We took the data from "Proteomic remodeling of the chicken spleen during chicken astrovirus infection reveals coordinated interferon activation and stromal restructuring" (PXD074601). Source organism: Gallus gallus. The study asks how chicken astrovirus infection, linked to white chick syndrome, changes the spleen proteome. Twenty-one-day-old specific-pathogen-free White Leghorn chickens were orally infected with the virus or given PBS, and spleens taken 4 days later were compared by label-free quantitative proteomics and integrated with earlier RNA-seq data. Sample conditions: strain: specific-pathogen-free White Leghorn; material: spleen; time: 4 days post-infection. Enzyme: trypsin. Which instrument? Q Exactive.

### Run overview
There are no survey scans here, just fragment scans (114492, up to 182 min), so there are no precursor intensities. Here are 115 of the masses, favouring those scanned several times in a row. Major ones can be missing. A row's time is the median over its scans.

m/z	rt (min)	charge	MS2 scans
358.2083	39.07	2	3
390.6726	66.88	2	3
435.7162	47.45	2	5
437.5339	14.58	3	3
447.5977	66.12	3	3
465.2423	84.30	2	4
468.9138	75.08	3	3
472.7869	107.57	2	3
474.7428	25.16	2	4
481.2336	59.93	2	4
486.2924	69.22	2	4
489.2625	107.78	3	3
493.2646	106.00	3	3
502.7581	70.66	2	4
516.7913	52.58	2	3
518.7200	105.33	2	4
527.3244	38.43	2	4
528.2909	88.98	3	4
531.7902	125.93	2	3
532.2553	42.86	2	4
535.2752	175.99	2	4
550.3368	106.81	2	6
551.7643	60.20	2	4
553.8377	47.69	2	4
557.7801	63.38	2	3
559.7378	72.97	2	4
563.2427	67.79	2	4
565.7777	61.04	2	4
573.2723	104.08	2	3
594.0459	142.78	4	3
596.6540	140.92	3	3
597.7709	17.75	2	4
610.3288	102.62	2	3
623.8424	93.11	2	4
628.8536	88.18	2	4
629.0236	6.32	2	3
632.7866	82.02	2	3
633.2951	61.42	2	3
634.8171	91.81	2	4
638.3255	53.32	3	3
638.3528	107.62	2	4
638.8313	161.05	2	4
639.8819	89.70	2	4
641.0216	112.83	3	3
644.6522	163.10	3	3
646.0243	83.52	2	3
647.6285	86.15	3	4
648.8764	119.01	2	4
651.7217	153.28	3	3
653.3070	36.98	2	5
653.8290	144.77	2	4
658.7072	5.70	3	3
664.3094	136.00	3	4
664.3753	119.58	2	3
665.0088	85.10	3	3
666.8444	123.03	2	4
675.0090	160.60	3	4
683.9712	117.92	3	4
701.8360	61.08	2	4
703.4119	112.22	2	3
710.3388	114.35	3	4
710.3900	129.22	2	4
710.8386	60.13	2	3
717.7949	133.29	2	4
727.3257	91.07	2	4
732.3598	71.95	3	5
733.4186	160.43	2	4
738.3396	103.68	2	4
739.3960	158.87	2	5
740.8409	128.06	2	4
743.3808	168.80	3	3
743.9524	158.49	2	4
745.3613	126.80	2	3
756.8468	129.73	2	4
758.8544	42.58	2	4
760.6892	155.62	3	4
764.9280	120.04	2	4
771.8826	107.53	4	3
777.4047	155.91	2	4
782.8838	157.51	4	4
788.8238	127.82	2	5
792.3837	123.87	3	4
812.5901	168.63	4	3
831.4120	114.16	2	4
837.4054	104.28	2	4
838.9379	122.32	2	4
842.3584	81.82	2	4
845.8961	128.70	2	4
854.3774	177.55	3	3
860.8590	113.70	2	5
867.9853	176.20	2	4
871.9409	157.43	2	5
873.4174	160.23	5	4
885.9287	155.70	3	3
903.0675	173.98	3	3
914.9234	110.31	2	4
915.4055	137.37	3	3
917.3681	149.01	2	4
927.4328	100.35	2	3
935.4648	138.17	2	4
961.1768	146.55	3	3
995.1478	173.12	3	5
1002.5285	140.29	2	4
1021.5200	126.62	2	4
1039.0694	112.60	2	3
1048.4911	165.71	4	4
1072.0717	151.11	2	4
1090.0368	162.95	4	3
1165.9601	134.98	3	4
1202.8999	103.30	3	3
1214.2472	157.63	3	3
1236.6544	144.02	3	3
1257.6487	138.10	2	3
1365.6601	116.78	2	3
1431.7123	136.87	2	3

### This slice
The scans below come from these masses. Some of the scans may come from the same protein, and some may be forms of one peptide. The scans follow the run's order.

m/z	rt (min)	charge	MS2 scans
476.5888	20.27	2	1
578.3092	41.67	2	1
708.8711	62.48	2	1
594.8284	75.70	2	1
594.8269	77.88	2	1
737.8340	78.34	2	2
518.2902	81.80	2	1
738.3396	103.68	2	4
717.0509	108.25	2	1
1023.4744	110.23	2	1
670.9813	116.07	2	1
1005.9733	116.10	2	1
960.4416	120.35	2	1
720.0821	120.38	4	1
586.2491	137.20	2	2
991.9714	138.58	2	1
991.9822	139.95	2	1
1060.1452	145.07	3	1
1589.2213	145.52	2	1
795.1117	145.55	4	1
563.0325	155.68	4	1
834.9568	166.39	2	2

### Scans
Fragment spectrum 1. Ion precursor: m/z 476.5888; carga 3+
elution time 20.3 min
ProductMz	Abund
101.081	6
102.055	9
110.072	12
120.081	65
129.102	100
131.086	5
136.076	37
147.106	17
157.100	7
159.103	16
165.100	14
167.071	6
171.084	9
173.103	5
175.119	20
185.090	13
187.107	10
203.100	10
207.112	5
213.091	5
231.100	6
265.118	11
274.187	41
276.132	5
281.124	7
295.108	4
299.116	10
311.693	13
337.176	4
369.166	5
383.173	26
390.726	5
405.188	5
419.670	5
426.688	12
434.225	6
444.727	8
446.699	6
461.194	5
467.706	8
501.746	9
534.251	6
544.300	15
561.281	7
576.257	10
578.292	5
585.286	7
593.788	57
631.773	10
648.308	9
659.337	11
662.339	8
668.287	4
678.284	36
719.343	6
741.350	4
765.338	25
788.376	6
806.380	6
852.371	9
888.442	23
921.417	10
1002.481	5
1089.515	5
Rank 1: IKPSNPEKETER 99%
From: Coatomer subunit epsilon (COPE, Q5ZIK9)
Ion assignments: Imm-E = 102.055, y1 = 175.119, y7²⁺ = 444.727, y8²⁺ = 501.746, y4 = 534.251, y10²⁺ = 593.788, y7 = 888.442, y8 = 1002.481, y9 = 1089.515

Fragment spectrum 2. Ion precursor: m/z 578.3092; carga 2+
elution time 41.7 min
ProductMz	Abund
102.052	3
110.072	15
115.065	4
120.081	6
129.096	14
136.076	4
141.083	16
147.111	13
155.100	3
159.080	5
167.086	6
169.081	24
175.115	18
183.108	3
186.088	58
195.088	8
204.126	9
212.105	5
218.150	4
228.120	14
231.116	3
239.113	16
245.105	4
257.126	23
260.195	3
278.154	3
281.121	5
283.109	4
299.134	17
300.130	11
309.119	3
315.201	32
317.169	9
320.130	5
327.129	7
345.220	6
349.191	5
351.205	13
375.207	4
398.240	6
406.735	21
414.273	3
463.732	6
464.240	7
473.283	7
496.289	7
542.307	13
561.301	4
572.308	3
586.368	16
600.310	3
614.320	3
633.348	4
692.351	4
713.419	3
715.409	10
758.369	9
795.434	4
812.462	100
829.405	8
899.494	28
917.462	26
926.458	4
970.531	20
Rank 1: ANASPELQAVR 99%
From: Coatomer subunit epsilon (COPE, Q5ZIK9)
Ion assignments: b2 = 186.088, b3-H2O = 239.113, b3 = 257.126, b4-NH3 = 327.129, y3 = 345.220, y7²⁺ = 406.735, y4 = 473.283, y5 = 586.368, y6 = 715.409, y7-NH3 = 795.434, y7 = 812.462, y8 = 899.494, y9 = 970.531

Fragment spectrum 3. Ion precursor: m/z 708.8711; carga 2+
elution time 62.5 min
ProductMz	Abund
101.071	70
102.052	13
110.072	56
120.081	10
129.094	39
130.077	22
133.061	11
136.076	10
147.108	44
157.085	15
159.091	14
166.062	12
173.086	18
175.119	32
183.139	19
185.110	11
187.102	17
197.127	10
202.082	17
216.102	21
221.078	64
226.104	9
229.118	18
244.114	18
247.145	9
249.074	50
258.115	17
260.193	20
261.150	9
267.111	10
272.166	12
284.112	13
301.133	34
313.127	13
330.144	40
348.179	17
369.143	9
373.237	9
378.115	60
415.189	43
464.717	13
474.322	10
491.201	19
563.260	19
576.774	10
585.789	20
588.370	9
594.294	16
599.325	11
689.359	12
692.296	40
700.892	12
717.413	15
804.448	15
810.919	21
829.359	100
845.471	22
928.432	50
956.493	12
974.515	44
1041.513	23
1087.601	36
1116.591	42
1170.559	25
Rank 1: NSQLEQENTLLK 99%
From: TSC22 domain family protein 1 (TSC22D1, Q91012)
Ion assignments: Imm-Q = 101.071, b2 = 202.082, y2 = 260.193, b3 = 330.144, y4 = 474.322, y5 = 588.370, y10-H2O²⁺ = 599.325, y6 = 717.413, b7 = 829.359, y7 = 845.471, y8-H2O = 956.493, y8 = 974.515, y9 = 1087.601
Probably mixed in: C[Methylthio]VELVHEEMQR/2 at m/z 709.81, with y1 = 175.119, b2 = 249.074, b3 = 378.115, b4 = 491.201, y4 = 563.260, y7 = 928.432, y8 = 1041.513, y9 = 1170.559

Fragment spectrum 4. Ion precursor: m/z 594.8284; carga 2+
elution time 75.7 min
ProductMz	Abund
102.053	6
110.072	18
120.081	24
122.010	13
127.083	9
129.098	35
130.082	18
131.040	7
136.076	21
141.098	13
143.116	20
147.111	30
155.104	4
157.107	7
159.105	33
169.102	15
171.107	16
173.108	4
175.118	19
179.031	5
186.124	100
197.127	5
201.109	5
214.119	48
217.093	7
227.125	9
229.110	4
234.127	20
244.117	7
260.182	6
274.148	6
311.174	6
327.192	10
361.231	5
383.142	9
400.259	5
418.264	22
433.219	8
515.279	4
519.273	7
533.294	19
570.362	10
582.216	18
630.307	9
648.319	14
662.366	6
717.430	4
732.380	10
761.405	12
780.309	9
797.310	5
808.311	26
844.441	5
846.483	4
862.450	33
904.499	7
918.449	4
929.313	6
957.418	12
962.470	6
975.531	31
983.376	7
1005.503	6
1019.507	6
Rank 1: NVITLDN[Deamidated]GTLK 99%
From: Fatty acid binding protein 4 (FABP4, A0A1D5NYF3)
Ion assignments: y1 = 147.111, a2 = 186.124, b2 = 214.119, y4-H2O = 400.259, y4 = 418.264, y5-H2O = 515.279, y5 = 533.294, y6-H2O = 630.307, y6 = 648.319, y7 = 761.405, y8-H2O = 844.441, y8 = 862.450, y9 = 975.531

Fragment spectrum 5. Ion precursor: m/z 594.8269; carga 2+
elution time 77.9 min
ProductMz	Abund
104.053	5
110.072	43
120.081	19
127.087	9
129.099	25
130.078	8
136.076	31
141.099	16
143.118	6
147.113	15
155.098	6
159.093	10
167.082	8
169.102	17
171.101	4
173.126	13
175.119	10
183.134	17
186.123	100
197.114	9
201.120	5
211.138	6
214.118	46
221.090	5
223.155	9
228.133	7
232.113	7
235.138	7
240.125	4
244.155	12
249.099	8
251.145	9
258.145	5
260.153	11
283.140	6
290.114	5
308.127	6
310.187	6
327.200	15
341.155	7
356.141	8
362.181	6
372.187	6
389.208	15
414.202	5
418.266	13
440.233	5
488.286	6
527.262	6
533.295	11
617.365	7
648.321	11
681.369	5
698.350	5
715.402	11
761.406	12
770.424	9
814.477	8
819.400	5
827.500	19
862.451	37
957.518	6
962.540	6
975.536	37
The same precursor as scan 4, but 2 min later. The peaks in common include scan 4's b2, y1, y4, y5, y6, y7, y8 and y9.
Rank 1: NVITLDN[Deamidated]GTLK 99%
From: Fatty acid binding protein 4 (FABP4, A0A1D5NYF3)
Ion assignments: y1 = 147.113, a2 = 186.123, b2 = 214.118, y5-H2O²⁺ = 258.145, b3 = 327.200, y4 = 418.266, y5 = 533.295, y6 = 648.321, y7 = 761.406, y8 = 862.451, y9-H2O = 957.518, y9 = 975.536

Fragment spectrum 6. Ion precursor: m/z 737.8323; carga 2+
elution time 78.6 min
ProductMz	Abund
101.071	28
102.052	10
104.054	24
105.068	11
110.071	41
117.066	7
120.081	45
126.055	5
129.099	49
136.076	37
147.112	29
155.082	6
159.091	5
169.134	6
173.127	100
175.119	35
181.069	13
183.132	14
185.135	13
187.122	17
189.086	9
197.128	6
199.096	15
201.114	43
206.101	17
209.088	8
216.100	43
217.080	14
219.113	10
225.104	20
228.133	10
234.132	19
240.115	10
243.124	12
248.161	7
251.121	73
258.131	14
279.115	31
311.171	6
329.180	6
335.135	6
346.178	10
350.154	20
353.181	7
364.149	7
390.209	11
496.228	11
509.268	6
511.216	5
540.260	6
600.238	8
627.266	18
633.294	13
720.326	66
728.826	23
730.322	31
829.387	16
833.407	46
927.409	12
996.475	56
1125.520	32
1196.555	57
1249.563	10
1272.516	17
Rank 1: MFAEYLSNESQR 99%
From: Coatomer subunit epsilon (COPE, Q5ZIK9)
Ion assignments: Imm-Q = 101.071, Imm-M = 104.054, Imm-F = 120.081, Imm-Y = 136.076, y1 = 175.119, int. ES-CO = 189.086, int. ES = 217.080, int. FA = 219.113, a2 = 251.121, b2 = 279.115, b3 = 350.154, int. AEY = 364.149, y3 = 390.209, int. FAEY = 511.216, y5 = 633.294, y6 = 720.326, precursor-H2O²⁺ = 728.826, y7 = 833.407, y8 = 996.475, y9 = 1125.520, y10 = 1196.555

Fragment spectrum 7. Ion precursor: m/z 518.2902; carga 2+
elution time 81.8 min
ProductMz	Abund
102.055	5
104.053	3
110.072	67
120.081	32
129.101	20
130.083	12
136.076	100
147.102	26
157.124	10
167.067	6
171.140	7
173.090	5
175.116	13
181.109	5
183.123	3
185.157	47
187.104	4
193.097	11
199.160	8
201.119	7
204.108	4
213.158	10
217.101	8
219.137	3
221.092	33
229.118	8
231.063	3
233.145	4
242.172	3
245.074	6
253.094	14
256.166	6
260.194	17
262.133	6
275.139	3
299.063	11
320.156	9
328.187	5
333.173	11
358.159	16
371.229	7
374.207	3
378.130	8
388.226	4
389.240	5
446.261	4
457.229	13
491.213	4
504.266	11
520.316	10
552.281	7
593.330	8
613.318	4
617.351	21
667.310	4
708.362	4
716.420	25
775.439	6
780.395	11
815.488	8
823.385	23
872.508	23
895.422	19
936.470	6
Rank 1: YGVVLDEIK 99%
From: Coatomer subunit epsilon (COPE, Q5ZIK9)
Ion assignments: Imm-E = 102.055, y1-H2O = 129.101, Imm-Y = 136.076, a2 = 193.097, b2 = 221.092, int. GVV = 256.166, y2 = 260.194, int. VLD = 328.187, int. LDE = 358.159, y3-H2O = 371.229, y3 = 389.240, int. VLDE = 457.229, y4 = 504.266, y5 = 617.351, y6 = 716.420, y7 = 815.488, y8 = 872.508

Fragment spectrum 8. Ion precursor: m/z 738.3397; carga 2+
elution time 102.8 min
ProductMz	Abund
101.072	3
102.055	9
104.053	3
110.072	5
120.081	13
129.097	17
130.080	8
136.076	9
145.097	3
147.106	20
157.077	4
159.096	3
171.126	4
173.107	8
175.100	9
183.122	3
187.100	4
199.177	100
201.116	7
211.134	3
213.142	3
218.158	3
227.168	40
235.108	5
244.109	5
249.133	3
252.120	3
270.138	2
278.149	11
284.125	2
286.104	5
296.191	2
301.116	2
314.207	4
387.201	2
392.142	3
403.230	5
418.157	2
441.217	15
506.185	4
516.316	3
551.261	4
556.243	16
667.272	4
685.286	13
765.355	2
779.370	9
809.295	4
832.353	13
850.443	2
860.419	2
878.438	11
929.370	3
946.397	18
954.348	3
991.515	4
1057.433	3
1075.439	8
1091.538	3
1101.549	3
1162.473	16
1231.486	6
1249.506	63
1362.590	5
Rank 1: LLSSENFEDYMK 99%
From: Fatty acid binding protein 4 (FABP4, A0A1D5NYF3)
Ion assignments: Imm-E = 102.055, Imm-M = 104.053, Imm-F = 120.081, Imm-Y = 136.076, b3 = 314.207, int. FED = 392.142, int. SSEN = 418.157, y3 = 441.217, int. NFED = 506.185, y4 = 556.243, y5-H2O = 667.272, y5 = 685.286, y6 = 832.353, y7-NH3 = 929.370, y7 = 946.397, y8-H2O = 1057.433, y8 = 1075.439, y9 = 1162.473, y10-H2O = 1231.486, y10 = 1249.506, y11 = 1362.590

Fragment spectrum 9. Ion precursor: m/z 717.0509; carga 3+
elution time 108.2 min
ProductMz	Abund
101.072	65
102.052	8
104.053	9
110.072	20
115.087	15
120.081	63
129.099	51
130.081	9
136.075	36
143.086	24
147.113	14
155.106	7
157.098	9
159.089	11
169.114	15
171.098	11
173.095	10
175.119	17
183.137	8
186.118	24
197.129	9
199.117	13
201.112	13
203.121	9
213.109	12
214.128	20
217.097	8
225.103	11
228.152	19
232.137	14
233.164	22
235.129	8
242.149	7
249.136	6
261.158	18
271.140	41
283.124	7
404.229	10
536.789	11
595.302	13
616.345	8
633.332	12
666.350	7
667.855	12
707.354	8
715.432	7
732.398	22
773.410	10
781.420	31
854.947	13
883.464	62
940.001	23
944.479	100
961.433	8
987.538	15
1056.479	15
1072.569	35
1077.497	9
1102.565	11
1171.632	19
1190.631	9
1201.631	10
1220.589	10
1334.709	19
Rank 1: AAQLGFGGIYVKPDVGGSGLSR 99%
From: Isobutyryl-CoA dehydrogenase, mitochondrial (ACAD8, F1NNW2)
Ion assignments: a2 = 115.087, Imm-F = 120.081, Imm-Y = 136.075, int. VG = 157.098, y1 = 175.119, int. QL = 242.149, b3 = 271.140, y11²⁺ = 536.789, y7 = 633.332, y13²⁺ = 667.855, y8 = 732.398, y16²⁺ = 781.420, y17²⁺ = 854.947, y18²⁺ = 883.464, y19²⁺ = 940.001, y10 = 944.479, y11 = 1072.569, y12 = 1171.632, y13 = 1334.709

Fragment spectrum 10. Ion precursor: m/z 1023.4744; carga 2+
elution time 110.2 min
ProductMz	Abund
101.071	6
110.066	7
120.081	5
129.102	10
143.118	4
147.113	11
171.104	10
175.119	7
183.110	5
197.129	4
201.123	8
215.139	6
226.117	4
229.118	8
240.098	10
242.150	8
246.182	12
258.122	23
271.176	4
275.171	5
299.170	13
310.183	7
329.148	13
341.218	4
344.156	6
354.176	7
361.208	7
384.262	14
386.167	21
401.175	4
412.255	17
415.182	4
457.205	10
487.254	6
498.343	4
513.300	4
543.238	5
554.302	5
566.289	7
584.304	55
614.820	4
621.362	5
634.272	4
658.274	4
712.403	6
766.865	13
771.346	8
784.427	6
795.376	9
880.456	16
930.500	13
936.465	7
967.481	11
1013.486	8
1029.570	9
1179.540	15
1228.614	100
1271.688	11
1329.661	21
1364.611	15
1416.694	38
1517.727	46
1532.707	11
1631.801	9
Rank 1: [Acetyl]-ASGAGAGPAGQGGEADELFDVK 99%
From: Coatomer subunit epsilon (COPE, Q5ZIK9)
Ion assignments: Imm-Q = 101.071, Imm-F = 120.081, y1-H2O = 129.102, y1 = 147.113, int. AGP = 226.117, b3-H2O = 240.098, y2 = 246.182, b4 = 329.148, int. PAGQ = 354.176, y3 = 361.208, b5 = 386.167, b6 = 457.205, y5 = 621.362, y15²⁺ = 766.865, y16²⁺ = 795.376, y8 = 936.465, y11 = 1179.540, y15 = 1532.707

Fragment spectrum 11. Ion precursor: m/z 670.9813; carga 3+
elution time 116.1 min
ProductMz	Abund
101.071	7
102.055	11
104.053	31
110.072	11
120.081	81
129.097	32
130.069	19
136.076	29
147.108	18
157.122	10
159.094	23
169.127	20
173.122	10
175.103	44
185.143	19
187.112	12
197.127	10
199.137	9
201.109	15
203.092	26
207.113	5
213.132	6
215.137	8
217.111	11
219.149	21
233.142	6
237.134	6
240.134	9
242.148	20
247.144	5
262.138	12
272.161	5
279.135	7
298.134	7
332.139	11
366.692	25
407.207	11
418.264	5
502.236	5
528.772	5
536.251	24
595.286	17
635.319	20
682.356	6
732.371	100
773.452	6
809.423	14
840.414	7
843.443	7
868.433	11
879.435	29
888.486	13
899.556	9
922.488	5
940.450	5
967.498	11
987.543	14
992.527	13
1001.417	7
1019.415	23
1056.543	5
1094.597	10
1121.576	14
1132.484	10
Rank 1: MAEWDEKEIFPVETMR 99%
From: Isobutyryl-CoA dehydrogenase, mitochondrial (ACAD8, F1NNW2)
Ion assignments: Imm-E = 102.055, Imm-M = 104.053, Imm-F = 120.081, Imm-W = 159.094, int. PV = 197.127, y6²⁺ = 366.692, y3 = 407.207, y4 = 536.251, y5 = 635.319, y6 = 732.371, y13²⁺ = 840.414, y7 = 879.435, y15²⁺ = 940.450, y8 = 992.527, b8 = 1019.415, y9 = 1121.576

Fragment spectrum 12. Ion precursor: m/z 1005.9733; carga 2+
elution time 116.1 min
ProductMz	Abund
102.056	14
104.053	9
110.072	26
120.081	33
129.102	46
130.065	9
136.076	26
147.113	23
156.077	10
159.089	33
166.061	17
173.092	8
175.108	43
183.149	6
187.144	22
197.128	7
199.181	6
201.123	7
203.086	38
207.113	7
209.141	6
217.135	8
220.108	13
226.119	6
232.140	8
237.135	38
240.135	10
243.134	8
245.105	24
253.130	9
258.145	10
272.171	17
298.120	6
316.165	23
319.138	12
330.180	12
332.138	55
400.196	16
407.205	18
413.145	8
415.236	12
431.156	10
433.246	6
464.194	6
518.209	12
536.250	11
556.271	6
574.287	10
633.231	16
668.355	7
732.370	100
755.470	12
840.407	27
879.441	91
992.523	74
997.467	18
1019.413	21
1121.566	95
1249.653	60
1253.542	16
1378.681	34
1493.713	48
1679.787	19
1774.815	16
Same neutral mass as scan 11, at another charge and at about the same time. The peaks in common include that scan's b8, y3, y4, y6, y7, y8, y9 and y13²⁺.
Rank 1: MAEWDEKEIFPVETMR 99%
From: Isobutyryl-CoA dehydrogenase, mitochondrial (ACAD8, F1NNW2)
Ion assignments: Imm-E = 102.056, Imm-M = 104.053, Imm-F = 120.081, Imm-W = 159.089, int. PV = 197.128, b2 = 203.086, int. EK-H2O = 240.135, int. EI = 243.134, int. EK = 258.145, y3 = 407.205, int. EWD-H2O = 413.145, int. EWD = 431.156, b4 = 518.209, y4 = 536.250, b5 = 633.231, y6 = 732.370, y13²⁺ = 840.407, y7 = 879.441, y8 = 992.523, precursor-NH3²⁺ = 997.467, b8 = 1019.413, y9 = 1121.566, y10 = 1249.653, y11 = 1378.681, y12 = 1493.713, y13 = 1679.787

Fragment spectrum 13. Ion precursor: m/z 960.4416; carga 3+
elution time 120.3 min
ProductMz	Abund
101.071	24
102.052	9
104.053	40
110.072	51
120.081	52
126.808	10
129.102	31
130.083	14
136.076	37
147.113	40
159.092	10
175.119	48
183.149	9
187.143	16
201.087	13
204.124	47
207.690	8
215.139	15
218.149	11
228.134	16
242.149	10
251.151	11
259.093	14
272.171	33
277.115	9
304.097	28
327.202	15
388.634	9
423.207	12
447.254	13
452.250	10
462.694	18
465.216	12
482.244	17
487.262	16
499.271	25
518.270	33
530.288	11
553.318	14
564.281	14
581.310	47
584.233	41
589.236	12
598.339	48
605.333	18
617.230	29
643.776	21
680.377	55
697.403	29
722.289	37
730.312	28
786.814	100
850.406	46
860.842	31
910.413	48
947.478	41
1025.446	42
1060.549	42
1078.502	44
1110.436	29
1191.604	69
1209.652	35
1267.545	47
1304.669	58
Rank 1: REHGDEEAADGFEEFVLQHYAGSVGK isolated at M+2 75%; REHGDEEAADGFEEFVLQ[Deamidated]HYAGSVGK isolated at M+1 10%; something else 15%
Deamidation and a 13C precursor both add about 1 Da.
From: PBX homeobox interacting protein 1 (PBXIP1, A0A8V1AI75)
Ion assignments under the best match: Imm-Q = 101.071, Imm-H = 110.072, Imm-F = 120.081, y1-H2O = 129.102, Imm-Y = 136.076, y1 = 147.113, b3 = 423.207, y5 = 447.254, b8²⁺ = 462.694, y10²⁺ = 530.288, b11²⁺ = 584.233, b13²⁺ = 722.289, b14²⁺ = 786.814, b10 = 1110.436

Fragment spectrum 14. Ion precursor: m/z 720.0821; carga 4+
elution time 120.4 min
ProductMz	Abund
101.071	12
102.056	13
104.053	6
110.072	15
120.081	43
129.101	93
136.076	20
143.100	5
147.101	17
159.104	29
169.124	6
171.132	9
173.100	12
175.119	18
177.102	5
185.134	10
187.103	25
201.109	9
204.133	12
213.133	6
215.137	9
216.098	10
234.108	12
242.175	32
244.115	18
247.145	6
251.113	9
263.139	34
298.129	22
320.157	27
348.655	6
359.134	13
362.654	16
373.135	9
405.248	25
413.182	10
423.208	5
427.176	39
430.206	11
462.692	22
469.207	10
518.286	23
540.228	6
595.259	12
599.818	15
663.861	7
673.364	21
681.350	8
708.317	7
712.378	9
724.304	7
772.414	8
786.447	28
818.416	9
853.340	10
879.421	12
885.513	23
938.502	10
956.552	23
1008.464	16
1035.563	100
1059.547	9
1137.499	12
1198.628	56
Rank 1: REHGDEEAADGFEEFVLQHYAGSVGK 90%
From: PBX homeobox interacting protein 1 (PBXIP1, A0A8V1AI75)
Ion assignments: Imm-Q = 101.071, Imm-E = 102.056, Imm-H = 110.072, Imm-F = 120.081, y1-H2O = 129.101, Imm-Y = 136.076, y2 = 204.133, int. AGS = 216.098, b5²⁺ = 298.129, b6²⁺ = 362.654, b3 = 423.208, b7²⁺ = 427.176, b8²⁺ = 462.692, y6 = 518.286, b5 = 595.259, y7 = 681.350, b6 = 724.304, y8 = 818.416, b7 = 853.340, y10 = 1059.547

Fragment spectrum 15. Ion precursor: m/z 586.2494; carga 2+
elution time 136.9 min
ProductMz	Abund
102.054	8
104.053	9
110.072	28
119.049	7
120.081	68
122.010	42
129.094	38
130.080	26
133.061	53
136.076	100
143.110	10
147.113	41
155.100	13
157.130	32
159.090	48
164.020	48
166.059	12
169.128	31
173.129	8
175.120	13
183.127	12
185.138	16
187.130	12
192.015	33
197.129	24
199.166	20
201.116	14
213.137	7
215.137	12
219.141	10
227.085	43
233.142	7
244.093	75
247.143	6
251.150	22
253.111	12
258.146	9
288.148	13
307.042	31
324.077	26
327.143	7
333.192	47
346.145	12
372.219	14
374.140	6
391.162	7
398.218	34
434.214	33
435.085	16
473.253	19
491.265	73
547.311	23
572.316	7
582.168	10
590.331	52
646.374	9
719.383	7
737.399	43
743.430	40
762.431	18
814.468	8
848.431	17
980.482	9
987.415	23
Rank 1: [Acetyl]-C[Methylthio]DQFVGTWK 99%
From: Fatty acid binding protein 4 (FABP4, A0A1D5NYF3)
Ion assignments: Imm-F = 120.081, y1 = 147.113, Imm-W = 159.090, a1 = 164.020, b1 = 192.015, int. VGT = 258.146, b2 = 307.042, y2 = 333.192, int. DQF = 391.162, y4-H2O = 473.253, y4 = 491.265, y5-H2O = 572.316, b4 = 582.168, y5 = 590.331, y6-H2O = 719.383, y6 = 737.399, y7-NH3 = 848.431, y8 = 980.482

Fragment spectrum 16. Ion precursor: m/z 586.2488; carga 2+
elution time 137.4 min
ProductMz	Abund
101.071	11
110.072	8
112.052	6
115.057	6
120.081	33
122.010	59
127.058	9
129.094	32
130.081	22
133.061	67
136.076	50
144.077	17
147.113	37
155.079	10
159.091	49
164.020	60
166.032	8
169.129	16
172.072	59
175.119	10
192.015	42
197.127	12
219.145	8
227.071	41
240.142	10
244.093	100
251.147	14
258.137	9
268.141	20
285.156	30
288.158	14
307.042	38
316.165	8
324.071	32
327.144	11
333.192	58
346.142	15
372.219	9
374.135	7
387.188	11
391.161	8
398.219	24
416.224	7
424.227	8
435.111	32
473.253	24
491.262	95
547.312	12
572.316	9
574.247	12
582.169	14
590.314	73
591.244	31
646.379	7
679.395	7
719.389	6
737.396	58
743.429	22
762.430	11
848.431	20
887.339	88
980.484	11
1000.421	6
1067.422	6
The same precursor as scan 15. The peaks in common include scan 15's b1, b2, b4, y1, y2, y4, y6 and y8.
Rank 1: [Acetyl]-C[Methylthio]DQFVGTWK 99%
From: Fatty acid binding protein 4 (FABP4, A0A1D5NYF3)
Ion assignments: Imm-Q = 101.071, Imm-F = 120.081, y1 = 147.113, Imm-W = 159.091, a1 = 164.020, b1 = 192.015, b2 = 307.042, y2-NH3 = 316.165, y2 = 333.192, int. DQF = 391.161, y7-H2O²⁺ = 424.227, y4-H2O = 473.253, y4 = 491.262, y5-H2O = 572.316, b4 = 582.169, y6-H2O = 719.389, y6 = 737.396, y7-NH3 = 848.431, y8 = 980.484
Probably mixed in: IHFPLATYAPVISAEK/3 at m/z 586.33, with b3 = 398.219, y5 = 547.312, y6 = 646.379, b6 = 679.395, y7 = 743.429

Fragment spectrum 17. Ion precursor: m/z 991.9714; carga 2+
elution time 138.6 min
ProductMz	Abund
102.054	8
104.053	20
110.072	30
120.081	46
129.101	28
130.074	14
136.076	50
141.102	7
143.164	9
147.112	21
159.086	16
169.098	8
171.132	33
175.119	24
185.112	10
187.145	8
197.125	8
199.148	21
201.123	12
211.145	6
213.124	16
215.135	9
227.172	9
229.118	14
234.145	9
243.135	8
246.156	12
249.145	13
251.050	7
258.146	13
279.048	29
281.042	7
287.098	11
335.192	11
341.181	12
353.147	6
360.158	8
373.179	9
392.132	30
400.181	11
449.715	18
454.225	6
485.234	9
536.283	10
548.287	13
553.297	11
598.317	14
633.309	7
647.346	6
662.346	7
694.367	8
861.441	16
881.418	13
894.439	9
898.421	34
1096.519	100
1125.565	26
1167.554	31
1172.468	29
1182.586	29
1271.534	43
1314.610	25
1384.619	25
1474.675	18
Rank 1: VVDGNLLVEC[Methylthio]TMNNVTSK isolated at M+1 99%
From: Fatty acid binding protein 4 (FABP4, A0A1D5NYF3)
Ion assignments: Imm-E = 102.054, Imm-M = 104.053, y1-H2O = 129.101, y1 = 147.112, y2 = 234.145, y3 = 335.192, b5 = 485.234, b6 = 598.317, y6 = 662.346, b7-NH3 = 694.367, y8 = 894.439, y10 = 1172.468, y11 = 1271.534, y12 = 1384.619

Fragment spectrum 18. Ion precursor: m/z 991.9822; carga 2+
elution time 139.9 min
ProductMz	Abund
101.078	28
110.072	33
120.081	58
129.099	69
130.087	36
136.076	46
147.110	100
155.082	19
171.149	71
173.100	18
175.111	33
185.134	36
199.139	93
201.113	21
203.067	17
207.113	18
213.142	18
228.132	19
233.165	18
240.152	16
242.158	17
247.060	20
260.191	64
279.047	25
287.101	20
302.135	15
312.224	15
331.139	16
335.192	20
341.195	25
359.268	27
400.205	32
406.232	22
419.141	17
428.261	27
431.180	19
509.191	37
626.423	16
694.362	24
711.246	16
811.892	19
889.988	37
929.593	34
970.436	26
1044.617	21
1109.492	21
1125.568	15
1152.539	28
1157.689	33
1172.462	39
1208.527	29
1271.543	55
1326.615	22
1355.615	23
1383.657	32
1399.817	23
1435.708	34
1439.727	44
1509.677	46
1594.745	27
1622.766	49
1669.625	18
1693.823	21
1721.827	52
Rank 1: VVDGNLLVEC[Methylthio]TMNNVTSK isolated at M+1 45%; something else 55%
From: Fatty acid binding protein 4 (FABP4, A0A1D5NYF3), if the peptide is right
Ion assignments: y1-NH3 = 130.087, y1 = 147.110, a2 = 171.149, y3 = 335.192, y10 = 1172.462, y11 = 1271.543, y14-NH3 = 1594.745

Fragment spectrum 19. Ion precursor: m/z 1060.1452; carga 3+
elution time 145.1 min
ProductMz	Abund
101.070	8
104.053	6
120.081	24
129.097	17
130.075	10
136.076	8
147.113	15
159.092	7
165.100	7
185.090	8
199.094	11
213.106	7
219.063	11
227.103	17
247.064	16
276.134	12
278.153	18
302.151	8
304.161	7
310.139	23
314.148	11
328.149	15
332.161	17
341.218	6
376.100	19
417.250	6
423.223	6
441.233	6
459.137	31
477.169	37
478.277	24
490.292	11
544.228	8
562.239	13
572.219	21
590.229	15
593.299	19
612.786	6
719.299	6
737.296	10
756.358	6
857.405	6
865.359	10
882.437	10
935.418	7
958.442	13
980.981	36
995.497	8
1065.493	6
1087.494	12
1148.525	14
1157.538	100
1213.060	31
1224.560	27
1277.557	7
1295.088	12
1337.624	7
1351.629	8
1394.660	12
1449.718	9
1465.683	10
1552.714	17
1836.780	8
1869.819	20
Rank 1: C[Methylthio]PETLFQPSFIGMESAGIHETTYN[Deamidated]SIMK 98%
From: Actin, alpha cardiac muscle 1 (ACTC1, P68034) (or a close relative)
Ion assignments: Imm-Q = 101.070, Imm-M = 104.053, Imm-F = 120.081, Imm-Y = 136.076, y1 = 147.113, int. PS = 185.090, a2 = 219.063, int. PE = 227.103, int. FQ = 276.134, y2 = 278.153, int. IGM = 302.151, int. PET-H2O = 310.139, int. PSF-H2O = 314.148, int. PET = 328.149, int. PSF = 332.161, b3 = 376.100, int. PETL = 441.233, b4-H2O = 459.137, y4 = 478.277, b5-H2O = 572.219, b5 = 590.229, y5 = 593.299, y10²⁺ = 612.786, b6-H2O = 719.299, b6 = 737.296, y6 = 756.358, y7 = 857.405, b7 = 865.359, y17²⁺ = 935.418, y8 = 958.442, y19²⁺ = 1065.493, y9 = 1087.494, y21-H2O²⁺ = 1148.525, y21²⁺ = 1157.538, y22-NH3²⁺ = 1213.060, y10 = 1224.560, y23²⁺ = 1295.088, y11 = 1337.624, y24²⁺ = 1351.629, y12 = 1394.660, y13 = 1465.683, y14 = 1552.714, y17 = 1869.819

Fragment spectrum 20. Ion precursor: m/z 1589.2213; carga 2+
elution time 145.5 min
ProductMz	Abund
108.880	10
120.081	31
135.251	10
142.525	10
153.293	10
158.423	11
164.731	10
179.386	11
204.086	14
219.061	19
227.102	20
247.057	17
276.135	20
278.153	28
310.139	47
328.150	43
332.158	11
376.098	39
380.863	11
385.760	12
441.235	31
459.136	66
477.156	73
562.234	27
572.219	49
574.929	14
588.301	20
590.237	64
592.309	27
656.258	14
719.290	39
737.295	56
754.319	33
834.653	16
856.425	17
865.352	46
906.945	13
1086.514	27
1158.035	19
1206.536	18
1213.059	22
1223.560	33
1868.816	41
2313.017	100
Compared with scan 19, the neutral mass is about 0.99 Da lighter. Recurring here: that scan's b3, b5, b6, b7 and y2. Shifted by that mass: that scan's y5 to 592.309, y7 to 856.425, y9 to 1086.514, y10 to 1223.560, y17 to 1868.816.
Rank 1: C[Methylthio]PETLFQPSFIGMESAGIHETTYNSIMK 90%
From: Actin, alpha cardiac muscle 1 (ACTC1, P68034) (or a close relative)
Ion assignments: Imm-F = 120.081, a2 = 219.061, int. PE = 227.102, b2 = 247.057, int. FQ = 276.135, y2 = 278.153, int. PET-H2O = 310.139, int. PET = 328.150, int. PSF = 332.158, b3 = 376.098, int. PETL = 441.235, b4-H2O = 459.136, b4 = 477.156, a5 = 562.234, b5-H2O = 572.219, int. PETLF = 588.301, b5 = 590.237, y5 = 592.309, b6-H2O = 719.290, b6 = 737.295, y7 = 856.425, b7 = 865.352, y9 = 1086.514, y10-NH3 = 1206.536, y10 = 1223.560, y17 = 1868.816

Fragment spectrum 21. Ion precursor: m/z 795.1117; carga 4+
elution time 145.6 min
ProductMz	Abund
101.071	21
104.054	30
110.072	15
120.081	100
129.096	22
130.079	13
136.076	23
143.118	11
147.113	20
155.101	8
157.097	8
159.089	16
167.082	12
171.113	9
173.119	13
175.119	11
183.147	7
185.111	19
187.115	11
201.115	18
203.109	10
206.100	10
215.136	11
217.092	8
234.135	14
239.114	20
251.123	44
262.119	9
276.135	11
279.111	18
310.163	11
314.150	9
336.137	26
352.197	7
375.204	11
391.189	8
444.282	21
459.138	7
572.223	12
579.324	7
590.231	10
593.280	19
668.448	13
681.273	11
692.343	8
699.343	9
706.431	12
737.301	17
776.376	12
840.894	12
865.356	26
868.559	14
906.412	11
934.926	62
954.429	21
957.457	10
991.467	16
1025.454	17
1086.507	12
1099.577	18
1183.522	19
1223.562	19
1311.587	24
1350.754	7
Same neutral mass as scan 20, in a different charge state and at about the same time. Recurring here: scan 20's b5, b6, b7, y9 and y10.
Rank 1: C[Methylthio]PETLFQPSFIGMESAGIHETTYNSIMK 90%
From: Actin, alpha cardiac muscle 1 (ACTC1, P68034) (or a close relative)
Ion assignments: Imm-Q = 101.071, Imm-M = 104.054, Imm-H = 110.072, Imm-F = 120.081, Imm-Y = 136.076, y1 = 147.113, b4-H2O = 459.138, b5-H2O = 572.223, b5 = 590.231, b6 = 737.301, y14²⁺ = 776.376, y15²⁺ = 840.894, b7 = 865.356, y16²⁺ = 906.412, y17²⁺ = 934.926, y8 = 957.457, y18²⁺ = 991.467, y9 = 1086.507, y10 = 1223.562

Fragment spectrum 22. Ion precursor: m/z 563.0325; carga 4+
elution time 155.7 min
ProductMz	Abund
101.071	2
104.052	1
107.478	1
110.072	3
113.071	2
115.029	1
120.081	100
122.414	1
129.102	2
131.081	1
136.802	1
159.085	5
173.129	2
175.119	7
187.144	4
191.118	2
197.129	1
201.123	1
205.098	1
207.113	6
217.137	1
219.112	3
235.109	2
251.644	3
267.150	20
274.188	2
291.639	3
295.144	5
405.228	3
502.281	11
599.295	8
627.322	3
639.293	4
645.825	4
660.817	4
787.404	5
Rank 1: QLFEIDSVDTEGKGDIQQAR 60%; something else 40%
From: BAG family molecular chaperone regulator 5 (BAG5, Q5F486), if the peptide is right
Ion assignments: a1 = 101.071, Imm-F = 120.081, y1 = 175.119, y4²⁺ = 251.644, y4 = 502.281, y7 = 787.404

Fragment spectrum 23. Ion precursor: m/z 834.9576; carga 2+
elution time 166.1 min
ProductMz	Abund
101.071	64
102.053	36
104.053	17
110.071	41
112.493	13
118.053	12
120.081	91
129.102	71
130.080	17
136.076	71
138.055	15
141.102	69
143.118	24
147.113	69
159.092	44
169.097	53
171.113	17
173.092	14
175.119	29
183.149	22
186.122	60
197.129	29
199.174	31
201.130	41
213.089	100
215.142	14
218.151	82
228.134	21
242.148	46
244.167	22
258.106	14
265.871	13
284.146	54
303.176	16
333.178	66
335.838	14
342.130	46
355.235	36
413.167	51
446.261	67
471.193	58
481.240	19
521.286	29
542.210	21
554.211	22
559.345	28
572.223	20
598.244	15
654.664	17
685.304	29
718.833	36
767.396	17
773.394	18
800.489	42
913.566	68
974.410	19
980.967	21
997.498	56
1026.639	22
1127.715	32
Rank 1: APDEETLIQLLIDAK 99%
From: Peptidyl-tRNA hydrolase 2, mitochondrial (PTRH2, E1BWS4)
Ion assignments: Imm-Q = 101.071, y1-H2O = 129.102, a2 = 141.102, y1 = 147.113, b2 = 169.097, y2 = 218.151, y3 = 333.178, int. PDE = 342.130, int. LIQ = 355.235, b4 = 413.167, y4 = 446.261, b5 = 542.210, y5 = 559.345, int. PDEET = 572.223, int. PDEETL = 685.304, y7 = 800.489, y8 = 913.566, y10 = 1127.715

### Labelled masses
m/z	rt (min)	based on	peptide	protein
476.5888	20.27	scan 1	IKPSNPEKETER	COPE
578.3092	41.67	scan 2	ANASPELQAVR	COPE
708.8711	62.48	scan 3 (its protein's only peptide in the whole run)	NSQLEQENTLLK	TSC22D1 (rests on one peptide)
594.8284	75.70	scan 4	NVITLDN[Deamidated]GTLK	FABP4
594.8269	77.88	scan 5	NVITLDN[Deamidated]GTLK	FABP4
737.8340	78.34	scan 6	MFAEYLSNESQR	COPE
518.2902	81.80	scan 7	YGVVLDEIK	COPE
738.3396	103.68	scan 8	LLSSENFEDYMK	FABP4
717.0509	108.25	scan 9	AAQLGFGGIYVKPDVGGSGLSR	ACAD8
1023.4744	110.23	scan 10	[Acetyl]-ASGAGAGPAGQGGEADELFDVK	COPE
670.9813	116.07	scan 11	MAEWDEKEIFPVETMR	ACAD8
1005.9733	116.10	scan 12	MAEWDEKEIFPVETMR	ACAD8
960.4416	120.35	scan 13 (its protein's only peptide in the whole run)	REHGDEEAADGFEEFVLQHYAGSVGK isolated at M+2 (uncertain)	PBXIP1 (rests on one peptide)
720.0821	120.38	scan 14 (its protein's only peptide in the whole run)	REHGDEEAADGFEEFVLQHYAGSVGK	PBXIP1 (rests on one peptide)
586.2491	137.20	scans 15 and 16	[Acetyl]-C[Methylthio]DQFVGTWK	FABP4
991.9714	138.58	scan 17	VVDGNLLVEC[Methylthio]TMNNVTSK isolated at M+1	FABP4
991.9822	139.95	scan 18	VVDGNLLVEC[Methylthio]TMNNVTSK isolated at M+1 (only a guess)	FABP4, if the peptide is right
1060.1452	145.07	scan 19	C[Methylthio]PETLFQPSFIGMESAGIHETTYN[Deamidated]SIMK	ACTC1 (or a close relative)
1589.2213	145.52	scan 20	C[Methylthio]PETLFQPSFIGMESAGIHETTYNSIMK	ACTC1 (or a close relative)
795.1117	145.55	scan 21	C[Methylthio]PETLFQPSFIGMESAGIHETTYNSIMK	ACTC1 (or a close relative)
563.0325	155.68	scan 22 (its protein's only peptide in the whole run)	QLFEIDSVDTEGKGDIQQAR (uncertain)	BAG5, if the peptide is right (rests on one peptide)
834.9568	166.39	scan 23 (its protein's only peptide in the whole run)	APDEETLIQLLIDAK	PTRH2 (rests on one peptide)

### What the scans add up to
- Scans 1, 2, 6, 7 and 10: 5 peptides of Coatomer subunit epsilon (COPE, Q5ZIK9). These scans cover residues 2-23, 41-52 and 66-97 of its 308 residues.
- Scans 4, 5, 8, 15, 16 and 17: 4 peptides of Fatty acid binding protein 4 (FABP4, A0A1D5NYF3). These scans cover residues 2-22, 83-93 and 109-126 of its 132 residues. Scan 18 may belong here too.
- Scans 9, 11 and 12: 2 peptides of Isobutyryl-CoA dehydrogenase, mitochondrial (ACAD8, F1NNW2). These scans cover residues 121-136 and 138-159 of its 472 residues.